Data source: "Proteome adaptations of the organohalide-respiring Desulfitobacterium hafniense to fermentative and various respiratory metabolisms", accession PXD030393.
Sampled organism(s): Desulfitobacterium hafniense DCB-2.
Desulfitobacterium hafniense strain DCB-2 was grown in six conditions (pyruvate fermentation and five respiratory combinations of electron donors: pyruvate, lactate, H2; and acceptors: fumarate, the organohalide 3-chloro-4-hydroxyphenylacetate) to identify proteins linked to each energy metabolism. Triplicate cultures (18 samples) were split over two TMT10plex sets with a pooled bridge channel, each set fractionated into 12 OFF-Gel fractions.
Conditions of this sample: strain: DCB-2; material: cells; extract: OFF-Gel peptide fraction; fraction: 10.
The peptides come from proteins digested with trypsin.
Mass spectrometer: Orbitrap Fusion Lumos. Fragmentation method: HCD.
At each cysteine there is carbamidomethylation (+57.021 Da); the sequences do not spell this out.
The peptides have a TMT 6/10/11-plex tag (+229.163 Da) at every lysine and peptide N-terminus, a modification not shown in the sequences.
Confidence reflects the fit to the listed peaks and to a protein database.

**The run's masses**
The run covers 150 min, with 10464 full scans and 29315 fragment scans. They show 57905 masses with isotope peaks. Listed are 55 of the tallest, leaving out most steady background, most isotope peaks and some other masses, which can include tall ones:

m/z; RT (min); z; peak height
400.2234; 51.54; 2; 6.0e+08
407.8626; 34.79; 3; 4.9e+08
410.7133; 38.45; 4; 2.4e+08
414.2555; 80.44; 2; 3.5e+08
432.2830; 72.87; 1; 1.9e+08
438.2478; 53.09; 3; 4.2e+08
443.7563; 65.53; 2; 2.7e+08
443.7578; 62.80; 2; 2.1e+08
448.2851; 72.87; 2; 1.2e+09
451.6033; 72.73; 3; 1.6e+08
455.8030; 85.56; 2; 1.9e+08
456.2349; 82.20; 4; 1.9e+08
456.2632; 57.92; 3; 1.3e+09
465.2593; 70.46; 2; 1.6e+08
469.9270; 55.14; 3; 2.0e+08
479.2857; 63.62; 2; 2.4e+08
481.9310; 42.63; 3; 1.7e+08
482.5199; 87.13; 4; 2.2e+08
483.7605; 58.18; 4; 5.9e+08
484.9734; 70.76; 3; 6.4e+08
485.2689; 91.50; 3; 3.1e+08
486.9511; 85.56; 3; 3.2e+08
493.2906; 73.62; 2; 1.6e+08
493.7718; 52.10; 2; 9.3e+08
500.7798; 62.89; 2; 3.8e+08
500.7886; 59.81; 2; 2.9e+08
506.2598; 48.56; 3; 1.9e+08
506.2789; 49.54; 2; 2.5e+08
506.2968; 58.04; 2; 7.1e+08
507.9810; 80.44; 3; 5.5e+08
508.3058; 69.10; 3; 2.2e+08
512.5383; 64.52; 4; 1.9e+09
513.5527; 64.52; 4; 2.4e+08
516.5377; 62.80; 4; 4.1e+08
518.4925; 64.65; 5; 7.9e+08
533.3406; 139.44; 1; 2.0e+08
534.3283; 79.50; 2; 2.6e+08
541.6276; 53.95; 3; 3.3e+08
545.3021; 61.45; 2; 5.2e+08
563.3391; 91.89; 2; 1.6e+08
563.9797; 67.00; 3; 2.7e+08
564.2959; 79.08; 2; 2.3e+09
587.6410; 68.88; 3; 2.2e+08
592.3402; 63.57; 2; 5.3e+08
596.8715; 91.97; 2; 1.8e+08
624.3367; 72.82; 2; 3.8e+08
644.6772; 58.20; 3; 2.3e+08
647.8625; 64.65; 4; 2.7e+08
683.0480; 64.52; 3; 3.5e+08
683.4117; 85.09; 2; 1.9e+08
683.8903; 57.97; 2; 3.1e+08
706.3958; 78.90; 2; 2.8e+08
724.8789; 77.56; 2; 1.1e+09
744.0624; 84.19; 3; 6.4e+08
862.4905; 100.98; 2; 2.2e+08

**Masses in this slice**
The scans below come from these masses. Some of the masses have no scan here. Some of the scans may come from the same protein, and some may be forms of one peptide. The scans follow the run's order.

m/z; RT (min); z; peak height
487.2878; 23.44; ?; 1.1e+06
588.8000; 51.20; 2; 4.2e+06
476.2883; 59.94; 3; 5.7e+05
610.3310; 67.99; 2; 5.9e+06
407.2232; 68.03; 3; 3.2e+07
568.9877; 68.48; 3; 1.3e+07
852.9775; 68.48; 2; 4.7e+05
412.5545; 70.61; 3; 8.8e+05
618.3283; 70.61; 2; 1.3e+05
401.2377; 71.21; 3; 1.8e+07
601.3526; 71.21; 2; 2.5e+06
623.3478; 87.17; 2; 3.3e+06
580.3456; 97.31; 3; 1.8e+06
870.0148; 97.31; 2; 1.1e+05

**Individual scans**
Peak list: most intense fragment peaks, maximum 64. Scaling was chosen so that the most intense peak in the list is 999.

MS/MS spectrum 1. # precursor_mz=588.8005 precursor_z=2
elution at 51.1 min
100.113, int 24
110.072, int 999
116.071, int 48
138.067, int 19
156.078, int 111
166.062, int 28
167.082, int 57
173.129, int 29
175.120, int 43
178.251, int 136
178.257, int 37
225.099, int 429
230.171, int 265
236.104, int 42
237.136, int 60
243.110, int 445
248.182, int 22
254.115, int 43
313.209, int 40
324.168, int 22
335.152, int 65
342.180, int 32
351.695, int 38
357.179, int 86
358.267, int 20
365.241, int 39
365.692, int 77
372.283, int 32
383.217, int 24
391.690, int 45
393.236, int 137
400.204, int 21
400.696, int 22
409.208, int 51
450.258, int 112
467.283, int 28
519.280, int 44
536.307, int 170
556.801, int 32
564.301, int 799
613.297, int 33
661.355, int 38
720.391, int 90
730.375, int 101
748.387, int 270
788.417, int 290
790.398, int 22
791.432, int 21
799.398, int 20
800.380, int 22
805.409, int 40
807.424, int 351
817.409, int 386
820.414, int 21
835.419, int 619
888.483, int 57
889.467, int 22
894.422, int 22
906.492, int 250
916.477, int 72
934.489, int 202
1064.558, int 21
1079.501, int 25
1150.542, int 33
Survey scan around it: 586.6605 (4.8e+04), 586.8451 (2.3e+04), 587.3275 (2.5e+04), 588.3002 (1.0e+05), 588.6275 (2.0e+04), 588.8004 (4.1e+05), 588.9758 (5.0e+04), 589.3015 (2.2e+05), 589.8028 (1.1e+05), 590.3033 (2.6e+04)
Peptide: YGNPSSVHS (prob. 0.99)
Protein: Cysteine desulfurase IscS (iscS, B8FQR1)
Peak annotations:
110.072 → imm(H)
225.099 → y2-18
230.171 → tag ion
237.136 → int(VH)
243.110 → y2
324.168 → y3-18
342.180 → y3
365.241 → a1
393.236 → b1
450.258 → b2
536.307 → a3
564.301 → b3
613.297 → y6
661.355 → b4
720.391 → a5
730.375 → b5-18
748.387 → b5
807.424 → a6
817.409 → b6-18
835.419 → b6
906.492 → a7
916.477 → b7-18
934.489 → b7

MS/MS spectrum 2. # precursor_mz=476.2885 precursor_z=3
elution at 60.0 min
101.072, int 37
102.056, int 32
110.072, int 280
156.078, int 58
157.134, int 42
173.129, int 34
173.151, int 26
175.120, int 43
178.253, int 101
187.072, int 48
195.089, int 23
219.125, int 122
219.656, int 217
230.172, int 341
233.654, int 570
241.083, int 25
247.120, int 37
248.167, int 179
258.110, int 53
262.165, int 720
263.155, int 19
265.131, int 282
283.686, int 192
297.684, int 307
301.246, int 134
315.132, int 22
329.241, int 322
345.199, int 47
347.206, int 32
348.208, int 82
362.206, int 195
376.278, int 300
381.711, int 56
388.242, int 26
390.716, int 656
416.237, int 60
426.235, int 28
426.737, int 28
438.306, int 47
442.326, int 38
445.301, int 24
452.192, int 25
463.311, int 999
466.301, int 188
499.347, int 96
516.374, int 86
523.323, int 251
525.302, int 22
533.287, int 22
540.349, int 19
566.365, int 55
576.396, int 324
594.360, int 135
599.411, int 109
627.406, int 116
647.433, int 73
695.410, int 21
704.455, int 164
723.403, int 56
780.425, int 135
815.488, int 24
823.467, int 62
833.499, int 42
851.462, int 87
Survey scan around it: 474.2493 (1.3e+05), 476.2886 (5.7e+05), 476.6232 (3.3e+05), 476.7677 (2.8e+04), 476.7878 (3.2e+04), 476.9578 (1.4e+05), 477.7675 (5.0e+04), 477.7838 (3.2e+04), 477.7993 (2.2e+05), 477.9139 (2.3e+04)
Peptide: VHGAEGALSK (prob. 0.99)
Protein: D-lactate dehydrogenase (Cytochrome) (Dhaf_4382, B8FVI5)
Peak annotations:
102.056 → imm(E)
110.072 → imm(H)
187.072 → int(EG)
195.089 → int(HG)
230.172 → tag ion
233.654 → b2^2+
258.110 → int(GAE)
262.165 → b3^2+
297.684 → b4^2+
301.246 → a1
315.132 → int(GAEG)
329.241 → b1
362.206 → b5^2+
376.278 → y1
381.711 → b6-18^2+
390.716 → b6^2+
426.235 → b7^2+
426.737 → b7^2+ isotope
438.306 → a2
445.301 → y2-18
463.311 → y2
466.301 → b2
523.323 → b3
566.365 → a4
576.396 → y3
594.360 → b4
647.433 → y4
695.410 → a5
704.455 → y5
723.403 → b5
780.425 → b6
815.488 → y6-18
823.467 → a7
833.499 → y6
851.462 → b7

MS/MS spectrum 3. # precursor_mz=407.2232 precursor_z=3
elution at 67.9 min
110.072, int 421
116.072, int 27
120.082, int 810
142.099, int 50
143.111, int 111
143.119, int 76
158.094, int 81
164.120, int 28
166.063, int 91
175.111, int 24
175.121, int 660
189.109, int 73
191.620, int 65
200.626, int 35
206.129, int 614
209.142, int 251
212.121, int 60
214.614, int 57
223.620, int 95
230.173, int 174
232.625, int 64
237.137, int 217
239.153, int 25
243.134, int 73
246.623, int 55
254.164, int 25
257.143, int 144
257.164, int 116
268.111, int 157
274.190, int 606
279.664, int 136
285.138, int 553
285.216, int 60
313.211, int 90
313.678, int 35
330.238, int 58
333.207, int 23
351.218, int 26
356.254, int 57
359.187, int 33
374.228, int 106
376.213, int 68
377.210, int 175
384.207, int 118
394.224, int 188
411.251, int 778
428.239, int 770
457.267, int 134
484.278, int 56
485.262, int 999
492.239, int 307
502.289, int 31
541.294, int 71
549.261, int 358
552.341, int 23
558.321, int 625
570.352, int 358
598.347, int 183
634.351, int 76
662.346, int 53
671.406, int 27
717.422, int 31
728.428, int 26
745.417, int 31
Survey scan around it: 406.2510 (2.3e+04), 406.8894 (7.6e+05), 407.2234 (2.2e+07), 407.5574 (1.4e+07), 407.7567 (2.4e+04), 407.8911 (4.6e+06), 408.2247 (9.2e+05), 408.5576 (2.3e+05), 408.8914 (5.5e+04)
Peptide: M(ox)DGIFHVR (prob. 0.99)
Protein: Molybdopterin converting factor, subunit 2 (Dhaf_0984, B8FYF7)
Peak annotations:
110.072 → imm(H)
120.082 → imm(F)
158.094 → y1-17
175.121 → y1
206.129 → y3^2+
209.142 → int(HV-28)
230.173 → tag ion
237.137 → int(HV)
257.143 → int(FH-28)
257.164 → y2-17
274.190 → y2
279.664 → y4^2+
285.138 → int(FH)
377.210 → b1
384.207 → int(FHV)
394.224 → y3-17
411.251 → y3
428.239 → b2-64
485.262 → b3-64
492.239 → b2
541.294 → y4-17
549.261 → b3
558.321 → y4
598.347 → b4-64
634.351 → a4
662.346 → b4
671.406 → y5
728.428 → y6
745.417 → b5-64

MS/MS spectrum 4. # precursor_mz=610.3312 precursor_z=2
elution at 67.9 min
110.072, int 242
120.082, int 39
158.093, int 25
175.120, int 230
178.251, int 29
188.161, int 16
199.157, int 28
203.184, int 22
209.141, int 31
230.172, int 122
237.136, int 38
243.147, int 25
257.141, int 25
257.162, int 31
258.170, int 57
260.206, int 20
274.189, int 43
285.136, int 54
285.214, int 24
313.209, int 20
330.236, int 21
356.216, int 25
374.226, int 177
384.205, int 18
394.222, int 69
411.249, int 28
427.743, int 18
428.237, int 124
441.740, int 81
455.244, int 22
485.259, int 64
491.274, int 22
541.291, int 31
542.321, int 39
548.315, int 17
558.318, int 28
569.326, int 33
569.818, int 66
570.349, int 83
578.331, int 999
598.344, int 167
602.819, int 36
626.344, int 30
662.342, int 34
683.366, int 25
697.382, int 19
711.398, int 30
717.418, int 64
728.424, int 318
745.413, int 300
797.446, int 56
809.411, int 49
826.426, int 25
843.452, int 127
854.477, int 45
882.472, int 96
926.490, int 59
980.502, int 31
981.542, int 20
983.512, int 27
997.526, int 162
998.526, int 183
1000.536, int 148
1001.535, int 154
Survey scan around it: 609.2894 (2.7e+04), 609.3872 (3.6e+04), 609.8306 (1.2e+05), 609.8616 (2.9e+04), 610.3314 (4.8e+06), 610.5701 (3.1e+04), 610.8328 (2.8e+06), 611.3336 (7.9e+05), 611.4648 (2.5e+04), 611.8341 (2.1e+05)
Same neutral mass as scan 3, in a different charge state and at about the same time. The peaks in common include that scan's b4, y1, y2, y3, y4 and y6.
Peptide: M(ox)DGIFHVR (prob. 0.99)
Protein: Molybdopterin converting factor, subunit 2 (Dhaf_0984, B8FYF7)
Peak annotations:
110.072 → imm(H)
120.082 → imm(F)
158.093 → y1-17
175.120 → y1
230.172 → tag ion
257.162 → y2-17
274.189 → y2
384.205 → int(FHV)
394.222 → y3-17
411.249 → y3
428.237 → b2-64
455.244 → int(GIFH)
485.259 → b3-64
541.291 → y4-17
558.318 → y4
578.331 → prec-64^2+
598.344 → b4-64
662.342 → b4
711.398 → y6-17
728.424 → y6
745.413 → b5-64
809.411 → b5
826.426 → y7-17
843.452 → y7
882.472 → b6-64
981.542 → b7-64

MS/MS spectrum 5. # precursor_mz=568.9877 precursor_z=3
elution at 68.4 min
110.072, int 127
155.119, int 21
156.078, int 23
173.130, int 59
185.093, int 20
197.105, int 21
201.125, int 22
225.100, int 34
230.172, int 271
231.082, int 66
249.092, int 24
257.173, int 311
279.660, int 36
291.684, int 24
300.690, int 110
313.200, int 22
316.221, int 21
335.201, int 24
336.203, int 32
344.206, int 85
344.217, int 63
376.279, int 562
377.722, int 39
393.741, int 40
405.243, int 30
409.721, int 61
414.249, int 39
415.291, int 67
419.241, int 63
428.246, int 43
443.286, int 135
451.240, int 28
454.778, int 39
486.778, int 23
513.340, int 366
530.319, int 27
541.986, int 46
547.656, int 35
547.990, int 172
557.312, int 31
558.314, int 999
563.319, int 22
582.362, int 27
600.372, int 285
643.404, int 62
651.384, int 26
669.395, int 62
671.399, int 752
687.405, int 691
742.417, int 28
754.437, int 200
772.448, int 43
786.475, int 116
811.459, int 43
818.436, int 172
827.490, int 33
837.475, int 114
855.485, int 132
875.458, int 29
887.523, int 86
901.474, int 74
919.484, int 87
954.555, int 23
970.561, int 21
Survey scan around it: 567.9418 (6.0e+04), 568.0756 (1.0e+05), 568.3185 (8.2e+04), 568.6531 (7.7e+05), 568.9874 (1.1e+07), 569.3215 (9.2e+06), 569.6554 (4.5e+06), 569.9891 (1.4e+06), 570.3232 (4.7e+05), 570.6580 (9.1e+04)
Peptide: NVDLM(ox)TVSSHK (prob. 0.99)
Protein: Cysteine desulfurase IscS (iscS, B8FQR1)
Peak annotations:
110.072 → imm(H)
173.130 → int(TV-28)
197.105 → int(SH-28)
201.125 → int(TV)
225.100 → int(SH)
230.172 → tag ion
231.082 → int(M(ox)T-18)
249.092 → int(M(ox)T)
257.173 → y2^2+
291.684 → y3-18^2+
300.690 → y3^2+
316.221 → a1
335.201 → y4-18^2+
344.206 → y4^2+
344.217 → b1
376.279 → y1
393.741 → y5^2+
415.291 → a2
443.286 → b2
513.340 → y2
530.319 → a3
547.656 → prec-64^3+
558.314 → b3
563.319 → prec-17^3+
582.362 → y3-18
600.372 → y3
643.404 → a4
669.395 → y4-18
671.399 → b4
687.405 → y4
754.437 → b5-64
786.475 → y5
818.436 → b5
855.485 → b6-64
887.523 → y6
901.474 → b6-18
919.484 → b6
954.555 → b7-64
970.561 → y7-64

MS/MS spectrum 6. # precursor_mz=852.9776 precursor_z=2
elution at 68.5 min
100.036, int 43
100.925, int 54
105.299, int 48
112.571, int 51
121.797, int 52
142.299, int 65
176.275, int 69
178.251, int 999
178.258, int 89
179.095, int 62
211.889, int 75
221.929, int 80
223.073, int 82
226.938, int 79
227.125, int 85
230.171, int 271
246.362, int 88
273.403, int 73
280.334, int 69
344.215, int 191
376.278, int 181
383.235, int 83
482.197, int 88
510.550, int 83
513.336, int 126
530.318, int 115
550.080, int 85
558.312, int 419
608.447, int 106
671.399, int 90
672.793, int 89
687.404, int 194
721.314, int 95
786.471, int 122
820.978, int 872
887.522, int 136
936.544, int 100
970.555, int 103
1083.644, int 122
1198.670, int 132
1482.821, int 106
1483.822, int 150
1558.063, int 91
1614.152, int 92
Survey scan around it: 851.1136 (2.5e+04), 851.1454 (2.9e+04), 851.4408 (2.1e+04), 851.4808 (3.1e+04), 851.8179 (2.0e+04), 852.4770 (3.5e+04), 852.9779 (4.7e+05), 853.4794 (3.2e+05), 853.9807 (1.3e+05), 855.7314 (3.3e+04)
The same neutral mass as scan 5, in a different charge state and at about the same time. The peaks in common include scan 5's b1, b3, b4, y1, y2, y4, y5 and y6.
Peptide: NVDLM(ox)TVSSHK (prob. 0.99)
Protein: Cysteine desulfurase IscS (iscS, B8FQR1)
Peak annotations:
230.171 → tag ion
344.215 → b1
376.278 → y1
513.336 → y2
530.318 → a3
558.312 → b3
671.399 → b4
687.404 → y4
786.471 → y5
820.978 → prec-64^2+
887.522 → y6
970.555 → y7-64
1083.644 → y8-64
1198.670 → y9-64

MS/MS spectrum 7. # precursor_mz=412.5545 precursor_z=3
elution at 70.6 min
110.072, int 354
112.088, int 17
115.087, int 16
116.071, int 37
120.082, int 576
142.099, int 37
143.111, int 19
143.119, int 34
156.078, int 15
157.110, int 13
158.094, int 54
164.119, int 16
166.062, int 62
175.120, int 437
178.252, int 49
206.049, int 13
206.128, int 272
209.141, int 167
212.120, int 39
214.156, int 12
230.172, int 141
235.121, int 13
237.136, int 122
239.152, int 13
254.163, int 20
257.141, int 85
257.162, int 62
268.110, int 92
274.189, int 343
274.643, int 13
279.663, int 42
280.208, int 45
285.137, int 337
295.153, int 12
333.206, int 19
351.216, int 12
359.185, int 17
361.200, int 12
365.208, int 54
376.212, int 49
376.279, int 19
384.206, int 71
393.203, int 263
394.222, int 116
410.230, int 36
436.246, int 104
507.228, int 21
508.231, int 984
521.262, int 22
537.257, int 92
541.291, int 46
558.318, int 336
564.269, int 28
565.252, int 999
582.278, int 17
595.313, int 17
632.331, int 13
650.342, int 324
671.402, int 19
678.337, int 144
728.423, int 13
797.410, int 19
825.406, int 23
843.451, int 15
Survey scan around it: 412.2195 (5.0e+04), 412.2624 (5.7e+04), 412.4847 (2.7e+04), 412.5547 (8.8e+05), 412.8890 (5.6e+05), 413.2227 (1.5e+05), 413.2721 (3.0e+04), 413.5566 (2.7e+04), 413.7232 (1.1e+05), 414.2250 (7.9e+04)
Compared with scan 4, the neutral mass is about 15.99 Da heavier. Recurring here: scan 4's y1, y2, y4, y6 and y7. Shifted by that mass: scan 4's b4 to 678.337, b5 to 825.406.
Peptide: M(diox)DGIFHVR (prob. 0.90)
Protein: Molybdopterin converting factor, subunit 2 (Dhaf_0984, B8FYF7)
Peak annotations:
110.072 → imm(H)
112.088 → imm(R-17)
120.082 → imm(F)
157.110 → y1-18
158.094 → y1-17
175.120 → y1
206.128 → y3^2+
209.141 → int(HV-28)
230.172 → tag ion
237.136 → int(HV)
257.141 → int(FH-28)
257.162 → y2-17
274.189 → y2
279.663 → y4^2+
285.137 → int(FH)
365.208 → a1
384.206 → int(FHV)
393.203 → b1
394.222 → y3-17
508.231 → b2
537.257 → a3
541.291 → y4-17
558.318 → y4
565.252 → b3
650.342 → a4
671.402 → y5
678.337 → b4
728.423 → y6
797.410 → a5
825.406 → b5
843.451 → y7

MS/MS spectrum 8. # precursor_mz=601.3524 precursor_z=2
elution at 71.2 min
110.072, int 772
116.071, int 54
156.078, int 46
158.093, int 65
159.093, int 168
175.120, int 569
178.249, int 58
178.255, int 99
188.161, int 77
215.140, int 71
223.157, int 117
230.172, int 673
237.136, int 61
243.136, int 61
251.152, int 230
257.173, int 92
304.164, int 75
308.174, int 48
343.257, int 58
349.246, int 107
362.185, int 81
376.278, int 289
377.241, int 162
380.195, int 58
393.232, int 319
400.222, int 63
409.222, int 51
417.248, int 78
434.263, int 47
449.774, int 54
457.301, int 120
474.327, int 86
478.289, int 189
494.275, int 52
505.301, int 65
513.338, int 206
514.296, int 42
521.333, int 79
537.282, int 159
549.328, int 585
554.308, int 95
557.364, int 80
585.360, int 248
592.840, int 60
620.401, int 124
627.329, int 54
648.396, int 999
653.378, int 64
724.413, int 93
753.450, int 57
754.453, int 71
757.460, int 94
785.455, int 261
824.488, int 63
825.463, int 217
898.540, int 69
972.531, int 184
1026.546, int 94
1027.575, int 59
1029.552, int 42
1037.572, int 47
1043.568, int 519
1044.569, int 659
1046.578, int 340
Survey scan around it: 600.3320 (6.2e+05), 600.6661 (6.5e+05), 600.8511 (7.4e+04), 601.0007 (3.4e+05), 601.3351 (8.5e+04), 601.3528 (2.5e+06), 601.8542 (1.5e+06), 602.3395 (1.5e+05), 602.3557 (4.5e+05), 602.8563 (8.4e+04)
Peptide: FTAVHLER (prob. 0.99)
Protein: Binding-protein-dependent transport systems inner membrane component (Dhaf_2581, B8FV99)
Peak annotations:
110.072 → imm(H)
158.093 → y1-17
175.120 → y1
215.140 → int(LE-28)
223.157 → int(HL-28)
230.172 → tag ion
237.136 → int(VH)
243.136 → int(LE)
251.152 → int(HL)
304.164 → y2
308.174 → int(AVH)
349.246 → a1
362.185 → int(HLE-18)
377.241 → b1
380.195 → int(HLE)
393.232 → b5^2+
400.222 → y3-17
409.222 → int(TAVH)
417.248 → y3
449.774 → b6^2+
478.289 → b2
514.296 → b7^2+
521.333 → a3
537.282 → y4-17
549.328 → b3
554.308 → y4
592.840 → prec-17^2+
620.401 → a4
648.396 → b4
653.378 → y5
724.413 → y6
757.460 → a5
785.455 → b5
825.463 → y7
898.540 → b6
1027.575 → b7

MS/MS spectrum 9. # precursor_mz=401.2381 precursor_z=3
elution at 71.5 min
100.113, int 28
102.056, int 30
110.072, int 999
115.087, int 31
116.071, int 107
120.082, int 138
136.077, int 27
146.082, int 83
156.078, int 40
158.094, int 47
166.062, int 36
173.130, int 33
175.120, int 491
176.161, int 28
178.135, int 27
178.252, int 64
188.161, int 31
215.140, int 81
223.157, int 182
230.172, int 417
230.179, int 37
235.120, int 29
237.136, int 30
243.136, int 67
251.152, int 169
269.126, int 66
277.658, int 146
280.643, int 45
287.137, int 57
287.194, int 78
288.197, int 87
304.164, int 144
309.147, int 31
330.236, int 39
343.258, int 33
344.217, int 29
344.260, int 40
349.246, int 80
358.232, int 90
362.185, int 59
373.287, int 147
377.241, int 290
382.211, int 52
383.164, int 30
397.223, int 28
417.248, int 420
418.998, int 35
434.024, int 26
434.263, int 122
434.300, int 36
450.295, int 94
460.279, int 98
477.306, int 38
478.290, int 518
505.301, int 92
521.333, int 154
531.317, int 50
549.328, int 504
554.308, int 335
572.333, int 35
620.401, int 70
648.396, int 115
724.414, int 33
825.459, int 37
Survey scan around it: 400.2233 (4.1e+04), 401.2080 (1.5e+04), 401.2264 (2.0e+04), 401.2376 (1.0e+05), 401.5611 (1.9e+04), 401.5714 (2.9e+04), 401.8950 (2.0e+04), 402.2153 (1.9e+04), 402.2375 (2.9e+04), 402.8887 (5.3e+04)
The same neutral mass as scan 8, at another charge and at about the same time. The peaks in common include scan 8's b3, b4, y1, y2, y3, y4, y6 and y7.
Peptide: FTAVHLER (prob. 0.99)
Protein: Binding-protein-dependent transport systems inner membrane component (Dhaf_2581, B8FV99)
Peak annotations:
102.056 → imm(E)
110.072 → imm(H)
120.082 → imm(F)
158.094 → y1-17
175.120 → y1
215.140 → int(LE-28)
223.157 → int(HL-28)
230.172 → tag ion
237.136 → int(VH)
243.136 → int(LE)
251.152 → int(HL)
277.658 → y4^2+
287.137 → y2-17
304.164 → y2
349.246 → a1
377.241 → b1
417.248 → y3
450.295 → a2
460.279 → b2-18
478.290 → b2
521.333 → a3
531.317 → b3-18
549.328 → b3
554.308 → y4
620.401 → a4
648.396 → b4
724.414 → y6
825.459 → y7

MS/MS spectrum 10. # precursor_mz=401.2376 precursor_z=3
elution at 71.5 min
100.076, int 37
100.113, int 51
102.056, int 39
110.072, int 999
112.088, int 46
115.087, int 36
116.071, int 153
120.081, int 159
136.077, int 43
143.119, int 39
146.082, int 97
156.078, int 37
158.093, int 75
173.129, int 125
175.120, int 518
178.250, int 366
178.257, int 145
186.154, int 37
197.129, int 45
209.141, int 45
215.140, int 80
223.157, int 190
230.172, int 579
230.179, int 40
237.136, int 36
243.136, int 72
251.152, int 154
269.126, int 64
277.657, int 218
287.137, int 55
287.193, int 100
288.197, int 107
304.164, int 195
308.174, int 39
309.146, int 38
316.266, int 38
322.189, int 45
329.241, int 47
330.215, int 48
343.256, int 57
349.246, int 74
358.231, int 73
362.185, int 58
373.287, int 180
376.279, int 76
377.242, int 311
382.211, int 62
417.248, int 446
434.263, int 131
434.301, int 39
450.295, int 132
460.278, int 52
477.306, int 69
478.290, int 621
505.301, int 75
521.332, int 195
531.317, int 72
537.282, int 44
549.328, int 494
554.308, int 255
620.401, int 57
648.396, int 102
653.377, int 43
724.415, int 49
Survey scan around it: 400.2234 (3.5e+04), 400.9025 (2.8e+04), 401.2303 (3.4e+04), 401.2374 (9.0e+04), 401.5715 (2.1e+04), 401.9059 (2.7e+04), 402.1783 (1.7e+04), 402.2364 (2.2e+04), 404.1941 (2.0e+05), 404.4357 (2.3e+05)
Same neutral mass as scan 8, in a different charge state and at about the same time. Shared peaks include that scan's b3, b4, y1, y2, y3, y4, y5 and y6.
Peptide: FTAVHLER (prob. 0.99)
Protein: Binding-protein-dependent transport systems inner membrane component (Dhaf_2581, B8FV99)
Peak annotations:
102.056 → imm(E)
110.072 → imm(H)
112.088 → imm(R-17)
120.081 → imm(F)
158.093 → y1-17
175.120 → y1
209.141 → int(VH-28)
215.140 → int(LE-28)
223.157 → int(HL-28)
230.172 → tag ion
237.136 → int(VH)
243.136 → int(LE)
251.152 → int(HL)
277.657 → y4^2+
287.137 → y2-17
304.164 → y2
308.174 → int(AVH)
349.246 → a1
377.242 → b1
417.248 → y3
450.295 → a2
460.278 → b2-18
478.290 → b2
521.332 → a3
531.317 → b3-18
537.282 → y4-17
549.328 → b3
554.308 → y4
620.401 → a4
648.396 → b4
653.377 → y5
724.415 → y6

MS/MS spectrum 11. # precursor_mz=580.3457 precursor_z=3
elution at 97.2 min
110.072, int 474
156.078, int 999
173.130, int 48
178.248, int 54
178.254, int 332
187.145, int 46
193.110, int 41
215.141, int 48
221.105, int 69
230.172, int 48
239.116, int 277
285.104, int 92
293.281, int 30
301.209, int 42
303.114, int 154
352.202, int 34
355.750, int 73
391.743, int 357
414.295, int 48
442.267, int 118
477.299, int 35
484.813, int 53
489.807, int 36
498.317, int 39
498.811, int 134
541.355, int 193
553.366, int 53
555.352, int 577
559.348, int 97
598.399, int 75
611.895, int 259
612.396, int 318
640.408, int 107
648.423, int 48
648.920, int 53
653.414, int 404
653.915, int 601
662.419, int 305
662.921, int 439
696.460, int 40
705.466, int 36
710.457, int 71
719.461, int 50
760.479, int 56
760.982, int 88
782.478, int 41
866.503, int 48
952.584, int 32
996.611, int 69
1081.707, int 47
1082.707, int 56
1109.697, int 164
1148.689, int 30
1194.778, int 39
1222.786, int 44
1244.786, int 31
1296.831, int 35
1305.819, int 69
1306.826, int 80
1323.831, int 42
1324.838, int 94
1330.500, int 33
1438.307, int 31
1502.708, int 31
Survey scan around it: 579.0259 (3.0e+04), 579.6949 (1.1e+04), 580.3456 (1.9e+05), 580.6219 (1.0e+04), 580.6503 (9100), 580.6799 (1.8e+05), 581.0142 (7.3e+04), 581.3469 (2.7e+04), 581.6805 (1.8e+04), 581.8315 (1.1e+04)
Peptide: AIRPDTILITIM(ox)H (prob. 0.99)
Protein: Cysteine desulfurase IscS (iscS, B8FQR1)
Peak annotations:
110.072 → imm(H)
156.078 → y1
187.145 → int(TI-28)
215.141 → int(TI)
230.172 → tag ion
239.116 → y2-64
285.104 → y2-18
301.209 → b1
303.114 → y2
352.202 → y3-64
391.743 → b5^2+
414.295 → b2
442.267 → b6^2+
489.807 → b7-18^2+
498.811 → b7^2+
553.366 → b3-17
555.352 → b8^2+
611.895 → b9^2+
612.396 → b9^2+ isotope
653.414 → b10-18^2+
653.915 → b10-18^2+ isotope
662.419 → b10^2+
662.921 → b10^2+ isotope
782.478 → b5
866.503 → b6-17
996.611 → b7
1081.707 → a8
1082.707 → a8 isotope
1109.697 → b8
1222.786 → b9
1305.819 → b10-18
1306.826 → b10-18 isotope
1323.831 → b10

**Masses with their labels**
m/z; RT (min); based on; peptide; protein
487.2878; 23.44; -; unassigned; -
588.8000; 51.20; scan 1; YGNPSSVHS; iscS
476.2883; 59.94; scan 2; VHGAEGALSK; D-lactate dehydrogenase (Cytochrome) (B8FVI5)
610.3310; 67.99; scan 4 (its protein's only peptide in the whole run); M(ox)DGIFHVR; Molybdopterin converting factor, subunit 2 (B8FYF7) (rests on one peptide)
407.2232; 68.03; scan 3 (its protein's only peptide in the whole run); M(ox)DGIFHVR; Molybdopterin converting factor, subunit 2 (B8FYF7) (rests on one peptide)
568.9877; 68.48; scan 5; NVDLM(ox)TVSSHK; iscS
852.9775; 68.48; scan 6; NVDLM(ox)TVSSHK; iscS
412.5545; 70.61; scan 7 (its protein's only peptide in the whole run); M(diox)DGIFHVR; Molybdopterin converting factor, subunit 2 (B8FYF7) (rests on one peptide)
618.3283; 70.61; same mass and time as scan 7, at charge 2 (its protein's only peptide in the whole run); M(diox)DGIFHVR; Molybdopterin converting factor, subunit 2 (B8FYF7) (rests on one peptide)
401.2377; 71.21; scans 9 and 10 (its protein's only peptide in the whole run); FTAVHLER; Binding-protein-dependent transport systems inner membrane component (B8FV99) (rests on one peptide)
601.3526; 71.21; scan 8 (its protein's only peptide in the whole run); FTAVHLER; Binding-protein-dependent transport systems inner membrane component (B8FV99) (rests on one peptide)
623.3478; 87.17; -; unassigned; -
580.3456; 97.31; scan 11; AIRPDTILITIM(ox)H; iscS
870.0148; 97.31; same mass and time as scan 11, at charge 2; AIRPDTILITIM(ox)H; iscS

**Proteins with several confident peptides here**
- Scans 1, 5, 6 and 11: 3 peptides of Cysteine desulfurase IscS (iscS, B8FQR1). These scans cover residues 30-38, 136-148 and 192-202 of its 400 residues.